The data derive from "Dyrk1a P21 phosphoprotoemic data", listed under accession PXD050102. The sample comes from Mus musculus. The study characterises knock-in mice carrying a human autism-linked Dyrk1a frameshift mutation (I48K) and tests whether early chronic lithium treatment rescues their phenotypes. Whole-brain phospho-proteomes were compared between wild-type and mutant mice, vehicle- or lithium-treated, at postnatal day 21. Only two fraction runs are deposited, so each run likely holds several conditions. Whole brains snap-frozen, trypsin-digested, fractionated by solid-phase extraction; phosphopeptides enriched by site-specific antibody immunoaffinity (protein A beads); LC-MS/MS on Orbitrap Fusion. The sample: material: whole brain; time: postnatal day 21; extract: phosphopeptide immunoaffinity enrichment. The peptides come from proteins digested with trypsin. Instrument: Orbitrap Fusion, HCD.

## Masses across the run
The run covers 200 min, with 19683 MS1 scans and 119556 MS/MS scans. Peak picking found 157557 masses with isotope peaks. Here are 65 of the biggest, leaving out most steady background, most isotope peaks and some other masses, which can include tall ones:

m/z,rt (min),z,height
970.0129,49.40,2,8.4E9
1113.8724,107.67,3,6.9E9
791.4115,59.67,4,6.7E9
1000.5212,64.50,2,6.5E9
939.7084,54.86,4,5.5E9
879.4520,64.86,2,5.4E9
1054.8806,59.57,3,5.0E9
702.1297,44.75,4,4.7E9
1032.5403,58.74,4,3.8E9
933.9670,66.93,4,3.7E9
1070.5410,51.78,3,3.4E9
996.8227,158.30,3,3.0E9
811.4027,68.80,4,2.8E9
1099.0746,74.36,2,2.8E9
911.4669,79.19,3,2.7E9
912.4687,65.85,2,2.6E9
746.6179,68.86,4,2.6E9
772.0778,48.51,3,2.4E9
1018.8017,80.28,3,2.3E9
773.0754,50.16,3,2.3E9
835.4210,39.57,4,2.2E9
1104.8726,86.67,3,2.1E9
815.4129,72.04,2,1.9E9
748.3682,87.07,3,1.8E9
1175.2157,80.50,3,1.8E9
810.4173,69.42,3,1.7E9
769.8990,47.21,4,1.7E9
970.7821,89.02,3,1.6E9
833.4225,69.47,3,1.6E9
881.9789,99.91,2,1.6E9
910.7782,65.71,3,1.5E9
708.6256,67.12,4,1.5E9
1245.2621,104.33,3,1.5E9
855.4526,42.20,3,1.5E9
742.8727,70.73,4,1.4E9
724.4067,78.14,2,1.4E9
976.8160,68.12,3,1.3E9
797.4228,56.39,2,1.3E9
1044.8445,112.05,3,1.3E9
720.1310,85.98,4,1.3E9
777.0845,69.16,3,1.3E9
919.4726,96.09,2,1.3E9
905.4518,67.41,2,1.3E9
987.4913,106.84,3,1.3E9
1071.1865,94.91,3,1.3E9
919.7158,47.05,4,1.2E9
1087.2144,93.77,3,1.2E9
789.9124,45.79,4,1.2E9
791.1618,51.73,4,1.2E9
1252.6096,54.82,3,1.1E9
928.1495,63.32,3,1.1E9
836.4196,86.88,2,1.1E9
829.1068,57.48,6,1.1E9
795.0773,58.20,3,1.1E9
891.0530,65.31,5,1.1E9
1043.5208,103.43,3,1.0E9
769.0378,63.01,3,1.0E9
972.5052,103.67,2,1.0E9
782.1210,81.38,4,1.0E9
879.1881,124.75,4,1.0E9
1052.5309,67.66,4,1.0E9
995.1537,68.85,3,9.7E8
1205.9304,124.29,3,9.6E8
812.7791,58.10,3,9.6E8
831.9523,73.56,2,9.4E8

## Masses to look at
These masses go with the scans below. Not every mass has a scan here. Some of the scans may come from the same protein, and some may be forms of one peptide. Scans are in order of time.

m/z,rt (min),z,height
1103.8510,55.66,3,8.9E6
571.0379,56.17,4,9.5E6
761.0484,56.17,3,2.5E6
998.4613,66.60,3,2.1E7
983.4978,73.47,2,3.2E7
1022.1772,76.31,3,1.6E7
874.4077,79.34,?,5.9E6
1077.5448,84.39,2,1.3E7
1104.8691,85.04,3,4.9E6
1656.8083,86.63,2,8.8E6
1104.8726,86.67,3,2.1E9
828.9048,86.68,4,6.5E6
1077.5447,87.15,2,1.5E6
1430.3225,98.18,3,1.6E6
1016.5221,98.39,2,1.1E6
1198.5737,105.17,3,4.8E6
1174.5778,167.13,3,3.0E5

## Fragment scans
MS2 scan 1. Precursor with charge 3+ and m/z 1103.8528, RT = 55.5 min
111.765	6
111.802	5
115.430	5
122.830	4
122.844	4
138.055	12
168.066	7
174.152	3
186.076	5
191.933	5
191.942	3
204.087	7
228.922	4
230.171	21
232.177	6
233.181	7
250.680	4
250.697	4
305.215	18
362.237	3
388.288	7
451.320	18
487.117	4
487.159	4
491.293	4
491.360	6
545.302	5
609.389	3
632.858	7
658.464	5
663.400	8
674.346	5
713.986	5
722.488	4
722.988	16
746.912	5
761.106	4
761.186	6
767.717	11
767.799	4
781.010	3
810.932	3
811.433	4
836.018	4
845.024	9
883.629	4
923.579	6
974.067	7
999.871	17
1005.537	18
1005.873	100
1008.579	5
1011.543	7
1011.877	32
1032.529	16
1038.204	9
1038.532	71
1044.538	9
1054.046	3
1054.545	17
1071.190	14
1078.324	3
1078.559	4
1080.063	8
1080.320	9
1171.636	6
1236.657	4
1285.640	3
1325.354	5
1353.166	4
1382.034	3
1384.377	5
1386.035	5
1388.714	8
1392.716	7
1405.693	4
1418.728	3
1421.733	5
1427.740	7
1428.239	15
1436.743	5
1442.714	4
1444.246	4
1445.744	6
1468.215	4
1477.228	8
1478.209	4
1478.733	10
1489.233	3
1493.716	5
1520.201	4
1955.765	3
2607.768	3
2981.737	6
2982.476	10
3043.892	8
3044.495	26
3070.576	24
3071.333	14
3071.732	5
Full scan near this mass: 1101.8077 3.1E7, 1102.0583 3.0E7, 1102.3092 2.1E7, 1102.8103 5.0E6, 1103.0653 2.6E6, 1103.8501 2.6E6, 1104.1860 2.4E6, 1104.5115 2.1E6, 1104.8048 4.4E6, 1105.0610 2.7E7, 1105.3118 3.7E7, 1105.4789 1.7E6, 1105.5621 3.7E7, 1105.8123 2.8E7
Suggested sequence: [+304.2071]-GGGS[+79.9663]ES[+79.9663]EQS[+79.9663]EEEDEK[+304.2071]K[+304.2071]K[+304.2071], highly likely
Explained peaks: intact tag (305.22), b1+ (362.24), y1+ (451.32), b4-H3PO4+ (545.30), y3++ (658.46), b5-H3PO4+ (674.35), y4-H2O++ (713.99), y4++ (722.99), y6-H2O++ (836.02), y6++ (845.02), y2+ (883.63), y8++ (974.07), y9-H3PO4++ (1008.58), p-H3PO4+++ (1071.19)

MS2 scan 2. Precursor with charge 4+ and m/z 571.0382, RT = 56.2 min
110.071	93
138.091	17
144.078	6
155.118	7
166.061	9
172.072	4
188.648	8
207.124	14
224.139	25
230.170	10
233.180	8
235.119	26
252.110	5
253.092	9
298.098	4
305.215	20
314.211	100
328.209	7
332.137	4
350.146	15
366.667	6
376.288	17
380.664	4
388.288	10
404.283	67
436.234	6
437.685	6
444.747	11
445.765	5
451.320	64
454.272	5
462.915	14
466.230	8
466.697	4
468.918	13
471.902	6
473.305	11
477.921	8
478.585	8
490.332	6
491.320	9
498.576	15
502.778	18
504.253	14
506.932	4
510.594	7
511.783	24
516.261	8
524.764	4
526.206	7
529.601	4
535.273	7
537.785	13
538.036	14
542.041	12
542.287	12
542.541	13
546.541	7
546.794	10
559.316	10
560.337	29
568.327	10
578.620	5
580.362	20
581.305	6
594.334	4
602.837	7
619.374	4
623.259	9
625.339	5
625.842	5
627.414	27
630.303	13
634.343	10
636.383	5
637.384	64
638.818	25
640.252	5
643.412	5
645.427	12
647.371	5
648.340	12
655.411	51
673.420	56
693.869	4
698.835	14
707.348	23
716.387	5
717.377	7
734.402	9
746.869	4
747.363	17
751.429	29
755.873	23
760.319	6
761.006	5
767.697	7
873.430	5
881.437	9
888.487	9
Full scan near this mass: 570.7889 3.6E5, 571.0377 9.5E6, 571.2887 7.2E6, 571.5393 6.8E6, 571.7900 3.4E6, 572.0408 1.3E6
Suggested sequence: [+304.2071]-VSS[+79.9663]IPHDLC[+57.0215]HNGEK[+304.2071], highly likely; else [+304.2071]-VS[+79.9663]SIPHDLC[+57.0215]HNGEK[+304.2071], less likely
Too few site-determining ions to place the modification firmly.
Explained peaks (first sequence): imm(H) (110.07), internal-NG-CO (144.08), internal-NG (172.07), internal-PH-CO (207.12), internal-PH (235.12), internal-HN (252.11), internal-HD (253.09), internal-C[+57.0215]H (298.10), intact tag (305.22), internal-PHD (350.15), a1+ (376.29), b1+ (404.28), y5-NH3++ (436.23), y5++ (444.75), y1+ (451.32), b6-H3PO4++ (454.27), y9+++ (471.90), b2-H2O+ (473.31), b2+ (491.32), y10+++ (504.25), b7-H3PO4++ (511.78), y6++ (524.76), internal-HDLC[+57.0215] (526.21), p-H3PO4++++ (546.54), p-H3PO4++++ iso1 (546.79), b3-H3PO4+ (560.34), b8-H3PO4++ (568.33), y2+ (580.36), y7++ (581.31), y3-H2O+ (619.37), internal-PHDLC[+57.0215] (623.26), y8-NH3++ (630.30), y3+ (637.38), y8++ (638.82), b9-H3PO4++ (648.34), b4-H3PO4+ (673.42), y9-NH3++ (698.84), y9++ (707.35), y4-NH3+ (734.40), y10-H2O++ (746.87), y10-NH3++ (747.36), y4+ (751.43), y10++ (755.87), internal-PHDLC[+57.0215]H (760.32), y5+ (888.49)

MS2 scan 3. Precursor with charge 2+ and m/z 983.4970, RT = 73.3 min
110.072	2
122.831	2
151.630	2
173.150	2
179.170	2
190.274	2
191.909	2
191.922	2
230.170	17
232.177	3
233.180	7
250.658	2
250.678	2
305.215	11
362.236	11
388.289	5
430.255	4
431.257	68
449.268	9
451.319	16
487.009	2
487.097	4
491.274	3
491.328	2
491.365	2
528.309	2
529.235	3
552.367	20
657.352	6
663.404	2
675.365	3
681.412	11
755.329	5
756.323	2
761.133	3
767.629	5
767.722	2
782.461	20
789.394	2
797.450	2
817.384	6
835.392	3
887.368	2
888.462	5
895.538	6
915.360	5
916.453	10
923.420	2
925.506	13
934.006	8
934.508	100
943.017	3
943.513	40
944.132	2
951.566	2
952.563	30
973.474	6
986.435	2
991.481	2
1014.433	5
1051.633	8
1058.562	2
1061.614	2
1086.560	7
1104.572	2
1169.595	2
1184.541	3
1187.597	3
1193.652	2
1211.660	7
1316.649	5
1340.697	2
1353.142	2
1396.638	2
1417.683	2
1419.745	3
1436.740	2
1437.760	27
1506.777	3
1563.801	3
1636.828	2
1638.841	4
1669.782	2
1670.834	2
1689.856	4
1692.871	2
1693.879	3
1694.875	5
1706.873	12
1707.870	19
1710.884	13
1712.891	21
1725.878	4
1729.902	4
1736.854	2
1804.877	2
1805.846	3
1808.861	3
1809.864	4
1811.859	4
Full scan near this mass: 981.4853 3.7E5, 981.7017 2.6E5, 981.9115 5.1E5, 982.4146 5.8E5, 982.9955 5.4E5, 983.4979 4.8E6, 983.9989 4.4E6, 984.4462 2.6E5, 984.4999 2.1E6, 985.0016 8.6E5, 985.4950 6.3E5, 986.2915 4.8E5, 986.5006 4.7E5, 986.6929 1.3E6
Suggested sequence: [+304.2071]-GS[+79.9663]PEC[+57.0215]VGLTETK[+304.2071], almost certain
Explained peaks: intact tag (305.22), b1+ (362.24), b2-H3PO4+ (431.26), y1+ (451.32), b3-H3PO4+ (528.31), b2+ (529.24), y2+ (552.37), b4-H3PO4+ (657.35), y3-H2O+ (663.40), y3+ (681.41), b4+ (755.33), y4+ (782.46), b5-H3PO4+ (817.38), a5+ (887.37), y5+ (895.54), b5+ (915.36), b6-H3PO4+ (916.45), p-H3PO4++ (934.51), y6+ (952.56), b7-H3PO4+ (973.47), a6+ (986.44), b6+ (1014.43), y7+ (1051.63), b8-H3PO4+ (1086.56), b8+ (1184.54), b9-H3PO4+ (1187.60), y8-H2O+ (1193.65), y8+ (1211.66), b10-H3PO4+ (1316.65), y9+ (1340.70), b11-H3PO4+ (1417.68), y10-H2O+ (1419.75), y10+ (1437.76), y11-H3PO4+ (1506.78)

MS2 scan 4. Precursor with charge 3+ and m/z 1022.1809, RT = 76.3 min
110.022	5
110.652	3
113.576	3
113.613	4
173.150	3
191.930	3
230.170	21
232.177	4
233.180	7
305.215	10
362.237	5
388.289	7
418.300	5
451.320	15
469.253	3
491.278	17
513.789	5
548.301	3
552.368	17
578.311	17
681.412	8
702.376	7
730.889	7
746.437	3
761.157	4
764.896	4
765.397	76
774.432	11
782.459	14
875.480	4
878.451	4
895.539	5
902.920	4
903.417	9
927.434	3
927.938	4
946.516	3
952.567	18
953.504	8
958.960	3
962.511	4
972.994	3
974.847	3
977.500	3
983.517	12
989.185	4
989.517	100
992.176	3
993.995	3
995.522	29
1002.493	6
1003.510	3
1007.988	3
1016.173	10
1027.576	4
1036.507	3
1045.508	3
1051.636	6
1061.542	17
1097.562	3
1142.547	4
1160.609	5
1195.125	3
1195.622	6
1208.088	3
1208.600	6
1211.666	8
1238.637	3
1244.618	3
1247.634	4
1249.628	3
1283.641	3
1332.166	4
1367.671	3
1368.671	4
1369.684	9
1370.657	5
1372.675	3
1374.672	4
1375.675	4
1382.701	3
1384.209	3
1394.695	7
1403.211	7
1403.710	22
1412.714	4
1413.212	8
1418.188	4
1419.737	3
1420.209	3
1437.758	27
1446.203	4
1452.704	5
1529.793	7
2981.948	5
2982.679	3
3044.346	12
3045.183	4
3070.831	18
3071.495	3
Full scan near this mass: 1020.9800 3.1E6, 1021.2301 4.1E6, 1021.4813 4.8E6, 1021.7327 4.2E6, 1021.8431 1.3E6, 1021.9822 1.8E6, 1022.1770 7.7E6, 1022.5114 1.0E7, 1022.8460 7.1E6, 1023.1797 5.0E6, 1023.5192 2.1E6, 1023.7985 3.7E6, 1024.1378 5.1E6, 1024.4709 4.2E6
Against scan 3, this peptide measures about 1098.54 Da heavier. The peaks in common include that scan's y2+, y3+, y4+, y5+, y6+, y7+, y8+ and y10+.
Suggested sequence: [+304.2071]-GESPVTADVSRGS[+79.9663]PEC[+57.0215]VGLTETK[+304.2071], almost certain
Explained peaks: intact tag (305.22), b1+ (362.24), y1+ (451.32), b2+ (491.28), y2+ (552.37), b3+ (578.31), y3+ (681.41), b11++ (702.38), b12++ (730.89), a5+ (746.44), b13-H3PO4++ (765.40), b5+ (774.43), y4+ (782.46), b6+ (875.48), b15-H3PO4++ (878.45), y5+ (895.54), b15++ (927.43), b15++ iso1 (927.94), b7+ (946.52), y6+ (952.57), y15-H3PO4++ (953.50), p-H3PO4+++ (989.52), y15++ (1002.49), b17-H3PO4++ (1007.99), p-H2O+++ (1016.17), b18-H3PO4++ (1036.51), y7+ (1051.64), b8+ (1061.54), b9+ (1160.61), y20-H3PO4++ (1195.13), y20-H3PO4++ iso1 (1195.62), b21-H3PO4++ (1208.09), b21-H3PO4++ iso1 (1208.60), y8+ (1211.67), y21-H3PO4++ (1238.64), b10+ (1247.63), y10-H2O+ (1419.74), y10+ (1437.76), b13-H3PO4+ (1529.79)

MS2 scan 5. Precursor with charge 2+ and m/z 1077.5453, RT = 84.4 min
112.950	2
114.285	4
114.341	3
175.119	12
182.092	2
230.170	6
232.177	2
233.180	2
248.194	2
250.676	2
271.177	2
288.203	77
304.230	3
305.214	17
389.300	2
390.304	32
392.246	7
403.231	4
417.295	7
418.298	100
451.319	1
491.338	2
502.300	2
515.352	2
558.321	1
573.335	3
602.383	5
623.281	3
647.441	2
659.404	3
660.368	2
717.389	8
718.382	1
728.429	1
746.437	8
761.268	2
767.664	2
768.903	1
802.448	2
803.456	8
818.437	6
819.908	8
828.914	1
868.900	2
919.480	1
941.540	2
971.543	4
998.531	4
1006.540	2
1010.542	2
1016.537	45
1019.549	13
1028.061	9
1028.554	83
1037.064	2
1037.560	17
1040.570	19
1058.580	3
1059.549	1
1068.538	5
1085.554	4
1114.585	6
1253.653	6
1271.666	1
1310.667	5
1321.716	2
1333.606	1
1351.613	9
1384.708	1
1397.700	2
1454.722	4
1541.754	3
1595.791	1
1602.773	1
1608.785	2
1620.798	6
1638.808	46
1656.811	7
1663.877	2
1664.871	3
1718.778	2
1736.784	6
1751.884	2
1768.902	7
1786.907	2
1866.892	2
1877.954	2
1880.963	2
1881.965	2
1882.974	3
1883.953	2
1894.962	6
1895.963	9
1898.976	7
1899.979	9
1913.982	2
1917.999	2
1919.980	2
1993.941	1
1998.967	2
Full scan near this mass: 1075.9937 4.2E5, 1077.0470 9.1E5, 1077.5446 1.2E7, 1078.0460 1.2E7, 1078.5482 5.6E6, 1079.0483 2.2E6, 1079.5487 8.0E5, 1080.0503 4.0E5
Suggested sequence: [+304.2071]-LPSGSGPAS[+79.9663]PTTGSAVDIR, almost certain
Explained peaks: y1+ (175.12), y2-NH3+ (271.18), y2+ (288.20), intact tag (305.21), a1+ (390.30), y3+ (403.23), b1+ (418.30), y4+ (502.30), b2+ (515.35), y5+ (573.34), b3+ (602.38), b4+ (659.40), y6+ (660.37), y7+ (717.39), b5-H2O+ (728.43), b5+ (746.44), b6+ (803.46), y8+ (818.44), y18-H3PO4++ (819.91), y18++ (868.90), y9+ (919.48), b8+ (971.54), y10-H2O+ (998.53), y10+ (1016.54), p-H3PO4++ (1028.55), b9-H3PO4+ (1040.57), p-H2O++ (1068.54), y11-H3PO4+ (1085.55), y13-H3PO4+ (1253.65), y14-H3PO4+ (1310.67), y13-H2O+ (1333.61), y15-H3PO4+ (1397.70), y16-H3PO4+ (1454.72), y17-H3PO4+ (1541.75), y18-H3PO4+ (1638.81), y18-H2O+ (1718.78), y18+ (1736.78), b17-H3PO4+ (1768.90), b17+ (1866.89)

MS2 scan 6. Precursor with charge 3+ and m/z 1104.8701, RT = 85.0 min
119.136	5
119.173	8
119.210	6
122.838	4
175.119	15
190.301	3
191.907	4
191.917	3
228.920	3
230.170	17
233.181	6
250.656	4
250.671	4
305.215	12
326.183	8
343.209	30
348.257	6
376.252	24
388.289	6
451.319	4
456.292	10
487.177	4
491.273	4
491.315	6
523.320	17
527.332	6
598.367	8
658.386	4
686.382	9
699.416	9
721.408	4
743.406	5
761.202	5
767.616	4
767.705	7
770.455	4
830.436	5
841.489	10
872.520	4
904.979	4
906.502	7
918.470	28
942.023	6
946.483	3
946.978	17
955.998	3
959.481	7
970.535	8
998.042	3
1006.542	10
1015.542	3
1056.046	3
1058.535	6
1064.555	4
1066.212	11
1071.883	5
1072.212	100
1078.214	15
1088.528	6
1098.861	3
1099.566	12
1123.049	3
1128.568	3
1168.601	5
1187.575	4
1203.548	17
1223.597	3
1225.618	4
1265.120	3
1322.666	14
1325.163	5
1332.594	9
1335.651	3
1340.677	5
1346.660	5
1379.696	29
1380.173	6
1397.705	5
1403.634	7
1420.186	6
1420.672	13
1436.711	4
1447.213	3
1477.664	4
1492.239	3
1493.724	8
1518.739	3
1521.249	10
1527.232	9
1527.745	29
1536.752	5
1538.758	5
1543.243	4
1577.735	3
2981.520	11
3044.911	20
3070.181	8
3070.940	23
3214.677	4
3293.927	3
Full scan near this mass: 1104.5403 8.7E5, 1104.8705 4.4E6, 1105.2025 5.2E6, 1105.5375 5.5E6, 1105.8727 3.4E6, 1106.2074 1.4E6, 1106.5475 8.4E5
Suggested sequence: [+304.2071]-AFYGSEEDEAK[+304.2071]GPGS[+79.9663]EEAATAALPAR, almost certain
Explained peaks: y1+ (175.12), intact tag (305.22), y3-NH3+ (326.18), y3+ (343.21), a1+ (348.26), b1+ (376.25), y4+ (456.29), b2+ (523.32), y5+ (527.33), y6+ (598.37), a3+ (658.39), b3+ (686.38), y7+ (699.42), b4+ (743.41), y8+ (770.46), b5+ (830.44), y9+ (841.49), y16-H3PO4++ (906.50), b11++ (918.47), y17-H3PO4++ (942.02), y16-H2O++ (946.48), b12++ (946.98), b6+ (959.48), y10+ (970.54), y18-H3PO4++ (1006.54), b15-H3PO4++ (1058.54), p-H3PO4+++ (1072.21), b7+ (1088.53), p-H2O+++ (1098.86), y11+ (1099.57), b16-H3PO4++ (1123.05), y20-H3PO4++ (1128.57), y12-H3PO4+ (1168.60), b17-H3PO4++ (1187.58), b8+ (1203.55), y13-H3PO4+ (1225.62), y23-H3PO4++ (1265.12), y14-H3PO4+ (1322.67), b9+ (1332.59), y24-H3PO4++ (1346.66), y15-H3PO4+ (1379.70), b22-H3PO4++ (1380.17), b10+ (1403.63), y25-H3PO4++ (1420.19), b23-H3PO4++ (1436.71), y15+ (1477.66)

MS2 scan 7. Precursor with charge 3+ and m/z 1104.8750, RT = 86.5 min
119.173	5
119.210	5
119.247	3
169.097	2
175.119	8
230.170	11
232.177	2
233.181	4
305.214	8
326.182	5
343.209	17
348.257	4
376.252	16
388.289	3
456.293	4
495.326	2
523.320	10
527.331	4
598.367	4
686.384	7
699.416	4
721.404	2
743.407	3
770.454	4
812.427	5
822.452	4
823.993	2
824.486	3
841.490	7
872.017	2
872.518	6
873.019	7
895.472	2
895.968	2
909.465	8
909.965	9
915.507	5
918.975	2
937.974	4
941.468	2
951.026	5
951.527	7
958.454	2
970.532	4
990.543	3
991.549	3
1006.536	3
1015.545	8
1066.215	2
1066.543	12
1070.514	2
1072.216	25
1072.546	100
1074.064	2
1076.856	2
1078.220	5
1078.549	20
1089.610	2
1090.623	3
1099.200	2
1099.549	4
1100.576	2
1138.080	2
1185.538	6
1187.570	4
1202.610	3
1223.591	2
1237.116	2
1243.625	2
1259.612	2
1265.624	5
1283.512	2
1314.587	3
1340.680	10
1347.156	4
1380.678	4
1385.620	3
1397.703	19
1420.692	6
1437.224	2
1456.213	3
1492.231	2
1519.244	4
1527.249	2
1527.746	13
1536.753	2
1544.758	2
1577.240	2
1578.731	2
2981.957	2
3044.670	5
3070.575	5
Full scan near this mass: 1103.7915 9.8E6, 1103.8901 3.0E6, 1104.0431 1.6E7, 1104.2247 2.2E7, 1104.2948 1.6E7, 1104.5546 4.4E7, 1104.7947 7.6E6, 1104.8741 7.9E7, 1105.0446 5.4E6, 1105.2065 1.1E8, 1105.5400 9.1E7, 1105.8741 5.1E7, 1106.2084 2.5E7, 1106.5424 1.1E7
The same precursor as scan 6. A modification may sit on another residue here, which would move the fragments between the two sites. Shared peaks include scan 6's y3+, y4+, y5+, y6+, y7+, y8+, y9+ and y10+.
Suggested sequence: [+304.2071]-AFYGS[+79.9663]EEDEAK[+304.2071]GPGSEEAATAALPAR, almost certain
Explained peaks: internal-PA (169.10), y1+ (175.12), intact tag (305.21), y3-NH3+ (326.18), y3+ (343.21), a1+ (348.26), b1+ (376.25), y4+ (456.29), a2+ (495.33), b2+ (523.32), y5+ (527.33), y6+ (598.37), b3+ (686.38), y7+ (699.42), b4+ (743.41), y8+ (770.45), b5-H3PO4+ (812.43), y9+ (841.49), b11-H3PO4++ (909.47), b11-H3PO4++ iso1 (909.97), y16++ (915.51), b12-H3PO4++ (937.97), b6-H3PO4+ (941.47), y17++ (951.03), y17++ iso1 (951.53), b11++ (958.45), y10+ (970.53), y18-H2O++ (1006.54), y18++ (1015.55), b7-H3PO4+ (1070.51), p-H3PO4+++ (1072.22), p-NH3+++ (1099.20), b8-H3PO4+ (1185.54), b17-H3PO4++ (1187.57), y13+ (1243.63), b8+ (1283.51), b9-H3PO4+ (1314.59), y14+ (1340.68), y15-NH3+ (1380.68), b10-H3PO4+ (1385.62), y15+ (1397.70)

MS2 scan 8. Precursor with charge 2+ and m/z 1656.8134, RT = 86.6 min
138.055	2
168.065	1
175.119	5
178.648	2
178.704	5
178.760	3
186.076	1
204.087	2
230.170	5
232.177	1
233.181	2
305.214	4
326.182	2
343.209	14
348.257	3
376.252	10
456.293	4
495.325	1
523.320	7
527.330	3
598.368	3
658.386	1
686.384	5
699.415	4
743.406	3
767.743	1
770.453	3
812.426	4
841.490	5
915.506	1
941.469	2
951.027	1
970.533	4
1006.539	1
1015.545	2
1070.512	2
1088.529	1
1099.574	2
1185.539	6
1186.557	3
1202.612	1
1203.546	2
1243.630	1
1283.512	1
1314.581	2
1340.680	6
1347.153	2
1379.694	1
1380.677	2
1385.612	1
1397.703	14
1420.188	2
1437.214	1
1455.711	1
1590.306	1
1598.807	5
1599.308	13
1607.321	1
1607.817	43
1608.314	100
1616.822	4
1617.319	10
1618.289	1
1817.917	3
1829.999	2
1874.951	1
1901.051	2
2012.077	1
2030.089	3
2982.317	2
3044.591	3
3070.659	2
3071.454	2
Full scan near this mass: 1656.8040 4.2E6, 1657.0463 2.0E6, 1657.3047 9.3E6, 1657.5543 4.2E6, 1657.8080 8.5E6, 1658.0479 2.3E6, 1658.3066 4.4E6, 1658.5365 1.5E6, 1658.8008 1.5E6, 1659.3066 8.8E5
Same neutral mass as scan 7, at another charge and at about the same time. The peaks in common include that scan's y9+, y10+, y13+, y14+, y15+, y16++, y17++ and y18++.
Suggested sequence: [+304.2071]-AFYGS[+79.9663]EEDEAK[+304.2071]GPGSEEAATAALPAR, almost certain
Explained peaks: y1+ (175.12), intact tag (305.21), y3-NH3+ (326.18), y3+ (343.21), a1+ (348.26), b1+ (376.25), y4+ (456.29), a2+ (495.33), b2+ (523.32), y5+ (527.33), y6+ (598.37), a3+ (658.39), b3+ (686.38), y7+ (699.42), b4+ (743.41), y8+ (770.45), b5-H3PO4+ (812.43), y9+ (841.49), y16++ (915.51), b6-H3PO4+ (941.47), y17++ (951.03), y10+ (970.53), y18-H2O++ (1006.54), y18++ (1015.55), b7-H3PO4+ (1070.51), y11+ (1099.57), b8-H3PO4+ (1185.54), y13+ (1243.63), b8+ (1283.51), b9-H3PO4+ (1314.58), y14+ (1340.68), y15-H2O+ (1379.69), y15-NH3+ (1380.68), b10-H3PO4+ (1385.61), y15+ (1397.70), y25-H3PO4++ (1420.19), p-H3PO4++ (1607.82), p-H3PO4++ iso1 (1608.31), b11-H3PO4+ (1817.92), y16+ (1830.00), b12-H3PO4+ (1874.95), y17+ (1901.05), y18-H2O+ (2012.08), y18+ (2030.09)

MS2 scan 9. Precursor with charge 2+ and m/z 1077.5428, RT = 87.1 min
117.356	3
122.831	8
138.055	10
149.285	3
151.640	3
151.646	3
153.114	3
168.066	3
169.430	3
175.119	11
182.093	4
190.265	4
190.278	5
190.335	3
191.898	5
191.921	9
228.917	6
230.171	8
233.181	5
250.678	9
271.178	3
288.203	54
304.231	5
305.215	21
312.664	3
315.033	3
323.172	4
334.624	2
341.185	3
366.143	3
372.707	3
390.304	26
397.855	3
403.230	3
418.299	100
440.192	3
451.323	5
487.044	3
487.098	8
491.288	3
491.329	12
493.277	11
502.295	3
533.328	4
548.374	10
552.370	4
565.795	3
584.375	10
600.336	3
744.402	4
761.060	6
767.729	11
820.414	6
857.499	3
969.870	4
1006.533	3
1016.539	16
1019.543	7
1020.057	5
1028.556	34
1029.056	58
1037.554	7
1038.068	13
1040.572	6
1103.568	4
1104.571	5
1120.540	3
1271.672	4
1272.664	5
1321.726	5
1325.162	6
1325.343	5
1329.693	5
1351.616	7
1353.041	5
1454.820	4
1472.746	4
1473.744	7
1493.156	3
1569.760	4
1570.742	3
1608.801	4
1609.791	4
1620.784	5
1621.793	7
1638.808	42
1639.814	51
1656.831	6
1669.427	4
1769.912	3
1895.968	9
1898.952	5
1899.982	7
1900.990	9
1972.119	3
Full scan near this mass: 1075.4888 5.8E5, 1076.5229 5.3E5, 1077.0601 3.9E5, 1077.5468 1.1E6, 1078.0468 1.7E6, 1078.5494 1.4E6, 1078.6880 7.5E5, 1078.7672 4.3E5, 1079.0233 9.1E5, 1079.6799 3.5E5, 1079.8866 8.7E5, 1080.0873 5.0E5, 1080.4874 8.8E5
Same precursor as scan 5, but 3 min later. A modification may sit on another residue here, which would move the fragments between the two sites. Recurring here: scan 5's b1+, y1+, y2+, y3+, y4+ and y10+.
Suggested sequence: [+304.2071]-LPS[+79.9663]GSGPASPTTGSAVDIR, highly likely; else [+304.2071]-LPSGS[+79.9663]GPASPTTGSAVDIR, less likely
Too few site-determining ions to place the modification firmly.
Explained peaks (first sequence): y1+ (175.12), y2-NH3+ (271.18), y2+ (288.20), intact tag (305.22), a1+ (390.30), y3+ (403.23), b1+ (418.30), y4+ (502.30), b3-H3PO4+ (584.38), y10+ (1016.54), p-H3PO4++ (1028.56), p-H3PO4++ iso1 (1029.06), b9-H3PO4+ (1040.57), y11+ (1103.57), b9-H2O+ (1120.54), y13+ (1271.67), y16+ (1472.75), y18-H3PO4+ (1638.81), y18-H3PO4+ iso1 (1639.81)

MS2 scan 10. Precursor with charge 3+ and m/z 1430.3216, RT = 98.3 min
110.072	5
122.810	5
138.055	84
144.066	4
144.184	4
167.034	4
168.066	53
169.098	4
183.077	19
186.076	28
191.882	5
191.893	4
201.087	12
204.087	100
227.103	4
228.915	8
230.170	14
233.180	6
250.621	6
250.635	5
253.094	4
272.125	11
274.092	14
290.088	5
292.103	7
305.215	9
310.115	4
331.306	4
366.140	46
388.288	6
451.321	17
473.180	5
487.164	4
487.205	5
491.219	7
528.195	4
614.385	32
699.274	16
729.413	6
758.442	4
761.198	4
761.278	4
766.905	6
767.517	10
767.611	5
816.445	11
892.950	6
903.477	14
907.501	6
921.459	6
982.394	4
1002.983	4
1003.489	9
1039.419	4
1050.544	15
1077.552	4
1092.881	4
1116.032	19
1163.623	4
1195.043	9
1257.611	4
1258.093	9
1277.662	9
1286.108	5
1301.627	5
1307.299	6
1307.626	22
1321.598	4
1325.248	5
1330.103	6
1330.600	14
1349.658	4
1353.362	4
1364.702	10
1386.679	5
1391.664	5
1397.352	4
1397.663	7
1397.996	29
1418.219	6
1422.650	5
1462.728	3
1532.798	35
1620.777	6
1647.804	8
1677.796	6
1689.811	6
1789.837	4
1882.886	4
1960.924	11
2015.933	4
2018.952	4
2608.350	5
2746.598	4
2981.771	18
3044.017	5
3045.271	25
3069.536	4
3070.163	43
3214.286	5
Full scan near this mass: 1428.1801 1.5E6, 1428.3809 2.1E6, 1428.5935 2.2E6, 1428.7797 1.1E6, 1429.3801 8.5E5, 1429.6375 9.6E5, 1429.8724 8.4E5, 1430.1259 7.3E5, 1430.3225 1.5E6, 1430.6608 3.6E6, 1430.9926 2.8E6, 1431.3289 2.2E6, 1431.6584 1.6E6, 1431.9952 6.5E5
Suggested sequence: [+42.0106]-SAAPAYS[+79.9663]EDK[+304.2071]GGSAGPGEPEYGHDPASGGIFSSDYK[+304.2071], about even; else [+42.0106]-SAAPAYSEDK[+304.2071]GGS[+79.9663]AGPGEPEYGHDPASGGIFSSDYK[+304.2071], about even
Too few site-determining ions to place the modification firmly.
Explained peaks (first sequence): imm(H) (110.07), b2-H2O+ (183.08), b2+ (201.09), b3+ (272.13), intact tag (305.22), internal-GHD (310.12), y1+ (451.32), internal-YGHD (473.18), y2+ (614.39), internal-PEYGHD (699.27), y3+ (729.41), y12++ (766.91), y4+ (816.45), y14++ (892.95), y5+ (903.48), y15++ (921.46), y16++ (1002.98), y16++ iso1 (1003.49), y6+ (1050.54), y18++ (1116.03), y7+ (1163.62), y21++ (1257.61), y9+ (1277.66), y22++ (1286.11), b23++ (1321.60), b24-H3PO4++ (1330.10), b24-H3PO4++ iso1 (1330.60), y10+ (1364.70), p-H3PO4+++ (1397.66), p-H3PO4+++ iso1 (1398.00), b12-H3PO4+ (1462.73), y12+ (1532.80), b14-H3PO4+ (1620.78), y13+ (1647.80), b15-H3PO4+ (1677.80), y32++ (1960.92)

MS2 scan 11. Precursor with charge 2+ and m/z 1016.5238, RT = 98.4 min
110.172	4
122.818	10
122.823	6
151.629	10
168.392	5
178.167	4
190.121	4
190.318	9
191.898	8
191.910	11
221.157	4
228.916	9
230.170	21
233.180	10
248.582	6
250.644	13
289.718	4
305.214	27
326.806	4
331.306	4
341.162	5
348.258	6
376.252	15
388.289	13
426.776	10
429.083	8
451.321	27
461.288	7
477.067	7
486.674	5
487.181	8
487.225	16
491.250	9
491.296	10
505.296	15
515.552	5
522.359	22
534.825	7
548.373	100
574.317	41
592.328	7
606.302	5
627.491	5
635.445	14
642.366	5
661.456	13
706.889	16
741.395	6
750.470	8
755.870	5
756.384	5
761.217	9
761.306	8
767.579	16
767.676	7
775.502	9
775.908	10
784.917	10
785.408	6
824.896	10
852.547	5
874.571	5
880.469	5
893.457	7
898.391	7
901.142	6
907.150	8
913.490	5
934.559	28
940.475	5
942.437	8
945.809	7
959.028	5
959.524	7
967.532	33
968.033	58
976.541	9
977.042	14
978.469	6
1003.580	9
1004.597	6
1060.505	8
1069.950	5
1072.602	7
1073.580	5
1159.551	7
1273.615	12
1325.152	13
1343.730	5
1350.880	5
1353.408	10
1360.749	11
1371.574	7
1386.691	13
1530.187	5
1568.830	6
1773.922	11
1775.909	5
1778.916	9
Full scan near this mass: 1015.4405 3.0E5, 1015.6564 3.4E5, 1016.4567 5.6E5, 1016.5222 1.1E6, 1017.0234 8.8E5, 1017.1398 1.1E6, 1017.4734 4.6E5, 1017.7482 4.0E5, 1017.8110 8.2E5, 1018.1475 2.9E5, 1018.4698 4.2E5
Suggested sequence: [+304.2071]-AES[+79.9663]PEMEVNLPK[+304.2071], almost certain
Explained peaks: intact tag (305.21), a1+ (348.26), b1+ (376.25), y1+ (451.32), b2+ (505.30), y2+ (548.37), b3-H3PO4+ (574.32), y3+ (661.46), y10-NH3++ (755.87), y4+ (775.50), y5+ (874.57), b5+ (898.39), p-H3PO4++ (967.53), p-H3PO4++ iso1 (968.03), b7-H3PO4+ (1060.51), b9-H3PO4+ (1273.62), y9-NH3+ (1343.73), y9+ (1360.75), b9+ (1371.57), b10-H3PO4+ (1386.69)

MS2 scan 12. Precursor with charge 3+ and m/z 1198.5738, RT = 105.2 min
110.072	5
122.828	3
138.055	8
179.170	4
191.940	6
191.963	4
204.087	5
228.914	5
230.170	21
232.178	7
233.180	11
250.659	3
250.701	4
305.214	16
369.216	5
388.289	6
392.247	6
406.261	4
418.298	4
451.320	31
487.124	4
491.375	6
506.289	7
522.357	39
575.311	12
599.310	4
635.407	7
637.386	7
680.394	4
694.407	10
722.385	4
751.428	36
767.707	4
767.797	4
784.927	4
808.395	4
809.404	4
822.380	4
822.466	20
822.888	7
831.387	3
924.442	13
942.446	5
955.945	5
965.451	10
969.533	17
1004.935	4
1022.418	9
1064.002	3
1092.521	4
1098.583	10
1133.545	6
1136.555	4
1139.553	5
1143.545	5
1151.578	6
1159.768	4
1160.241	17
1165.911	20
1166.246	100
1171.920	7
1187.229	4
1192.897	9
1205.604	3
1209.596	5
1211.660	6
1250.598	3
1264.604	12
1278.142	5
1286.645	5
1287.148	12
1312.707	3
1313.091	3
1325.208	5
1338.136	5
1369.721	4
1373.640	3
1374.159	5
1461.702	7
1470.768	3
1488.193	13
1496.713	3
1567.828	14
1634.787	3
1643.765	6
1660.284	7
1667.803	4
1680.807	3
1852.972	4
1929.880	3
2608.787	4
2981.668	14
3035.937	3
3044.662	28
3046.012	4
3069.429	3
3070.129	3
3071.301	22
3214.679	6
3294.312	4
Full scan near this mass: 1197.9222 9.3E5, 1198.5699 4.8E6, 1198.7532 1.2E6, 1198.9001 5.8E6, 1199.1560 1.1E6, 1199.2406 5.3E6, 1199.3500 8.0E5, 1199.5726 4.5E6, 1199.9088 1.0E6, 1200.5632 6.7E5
Suggested sequence: [+304.2071]-SNS[+79.9663]FSDEREFSAPSTPTGTLEFAGGDAK[+304.2071], highly likely; else [+304.2071]-SNSFS[+79.9663]DEREFSAPSTPTGTLEFAGGDAK[+304.2071], less likely
Too few site-determining ions to place the modification firmly.
Explained peaks (first sequence): intact tag (305.21), b1+ (392.25), y1+ (451.32), b2+ (506.29), y2+ (522.36), b3-H3PO4+ (575.31), y3+ (637.39), y4+ (694.41), b4-H3PO4+ (722.39), y5+ (751.43), b5-H3PO4+ (809.40), b12-H3PO4++ (822.38), y6+ (822.47), b12-H3PO4++ iso1 (822.89), b6-H3PO4+ (924.44), y7+ (969.53), b15-H2O++ (1004.94), b6+ (1022.42), b17-H3PO4++ (1064.00), b18-H3PO4++ (1092.52), y8+ (1098.58), p-H3PO4+++ (1165.91), p-NH3+++ (1192.90), y9+ (1211.66), y22-NH3++ (1278.14), y22++ (1286.65), y22++ iso1 (1287.15), y10+ (1312.71), b21++ (1313.09), y11+ (1369.72), y12+ (1470.77), y13+ (1567.83), b12-H3PO4+ (1643.77), y16+ (1852.97)

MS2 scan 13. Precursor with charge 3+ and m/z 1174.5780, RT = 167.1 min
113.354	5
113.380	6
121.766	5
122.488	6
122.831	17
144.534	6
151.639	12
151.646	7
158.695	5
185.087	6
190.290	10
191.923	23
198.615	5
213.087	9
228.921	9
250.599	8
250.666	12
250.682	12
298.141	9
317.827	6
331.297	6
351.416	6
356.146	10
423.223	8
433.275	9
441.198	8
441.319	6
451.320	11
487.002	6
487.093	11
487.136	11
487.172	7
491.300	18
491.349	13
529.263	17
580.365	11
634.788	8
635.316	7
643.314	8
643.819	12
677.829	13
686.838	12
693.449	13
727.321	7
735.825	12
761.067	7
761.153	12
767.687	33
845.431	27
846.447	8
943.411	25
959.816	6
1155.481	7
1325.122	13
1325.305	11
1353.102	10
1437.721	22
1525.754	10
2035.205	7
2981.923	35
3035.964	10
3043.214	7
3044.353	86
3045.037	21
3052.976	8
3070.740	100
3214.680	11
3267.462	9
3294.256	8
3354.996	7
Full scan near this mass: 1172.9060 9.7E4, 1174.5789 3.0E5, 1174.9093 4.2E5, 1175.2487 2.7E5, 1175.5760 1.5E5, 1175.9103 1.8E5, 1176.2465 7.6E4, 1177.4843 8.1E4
Suggested sequence: [+304.2071]-QVS[+79.9663]EDPDIDSLLSTLSPEEMEELEK[+304.2071], highly likely
Explained peaks: b1+ (433.28), y1+ (451.32), y2+ (580.37), y3+ (693.45), b5-H3PO4+ (845.43), b5+ (943.41), b7+ (1155.48), y9+ (1437.72)

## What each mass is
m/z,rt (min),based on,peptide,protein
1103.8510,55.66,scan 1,[+304.2071]-GGGS[+79.9663]ES[+79.9663]EQS[+79.9663]EEEDEK[+304.2071]K[+304.2071]K[+304.2071],Ap3b2
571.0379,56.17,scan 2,[+304.2071]-VSS[+79.9663]IPHDLC[+57.0215]HNGEK[+304.2071] (site uncertain),Stim2
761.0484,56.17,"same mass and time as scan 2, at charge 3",[+304.2071]-VSS[+79.9663]IPHDLC[+57.0215]HNGEK[+304.2071] (site uncertain),Stim2
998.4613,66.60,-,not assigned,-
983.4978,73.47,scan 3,[+304.2071]-GS[+79.9663]PEC[+57.0215]VGLTETK[+304.2071],Stim2
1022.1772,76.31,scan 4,[+304.2071]-GESPVTADVSRGS[+79.9663]PEC[+57.0215]VGLTETK[+304.2071],Stim2
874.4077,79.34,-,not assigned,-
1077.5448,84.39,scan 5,[+304.2071]-LPSGSGPAS[+79.9663]PTTGSAVDIR,Ahnak
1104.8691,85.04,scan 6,[+304.2071]-AFYGSEEDEAK[+304.2071]GPGS[+79.9663]EEAATAALPAR,Ap3b2
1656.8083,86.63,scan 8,[+304.2071]-AFYGS[+79.9663]EEDEAK[+304.2071]GPGSEEAATAALPAR,Ap3b2
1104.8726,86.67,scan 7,[+304.2071]-AFYGS[+79.9663]EEDEAK[+304.2071]GPGSEEAATAALPAR,Ap3b2
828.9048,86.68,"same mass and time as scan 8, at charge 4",[+304.2071]-AFYGS[+79.9663]EEDEAK[+304.2071]GPGSEEAATAALPAR,Ap3b2
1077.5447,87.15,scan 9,[+304.2071]-LPS[+79.9663]GSGPASPTTGSAVDIR (site uncertain),Ahnak
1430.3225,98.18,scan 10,[+42.0106]-SAAPAYS[+79.9663]EDK[+304.2071]GGSAGPGEPEYGHDPASGGIFSSDYK[+304.2071] (site uncertain),Ap3b2
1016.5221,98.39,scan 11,[+304.2071]-AES[+79.9663]PEMEVNLPK[+304.2071],Ahnak
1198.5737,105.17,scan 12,[+304.2071]-SNS[+79.9663]FSDEREFSAPSTPTGTLEFAGGDAK[+304.2071] (site uncertain),Ahnak
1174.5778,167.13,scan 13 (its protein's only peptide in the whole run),[+304.2071]-QVS[+79.9663]EDPDIDSLLSTLSPEEMEELEK[+304.2071],Lmod1 (rests on one peptide)

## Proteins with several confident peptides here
- Scans 1, 6, 7, 8 and 10: 3 peptides of AP-3 complex subunit beta-2 (Ap3b2, Q9JME5). These scans cover residues 2-37, 268-293 and 728-744 of its 1082 residues.
- Scans 2, 3 and 4: 3 peptides of Stromal interaction molecule 2 (Stim2, P83093). These scans cover residues 638-660 and 717-730 of its 746 residues.
- Scans 5, 9, 11 and 12: 3 peptides of AHNAK nucleoprotein (Ahnak, E9Q616). These scans cover residues 209-227, 891-902 and 5553-5580 of its 5656 residues.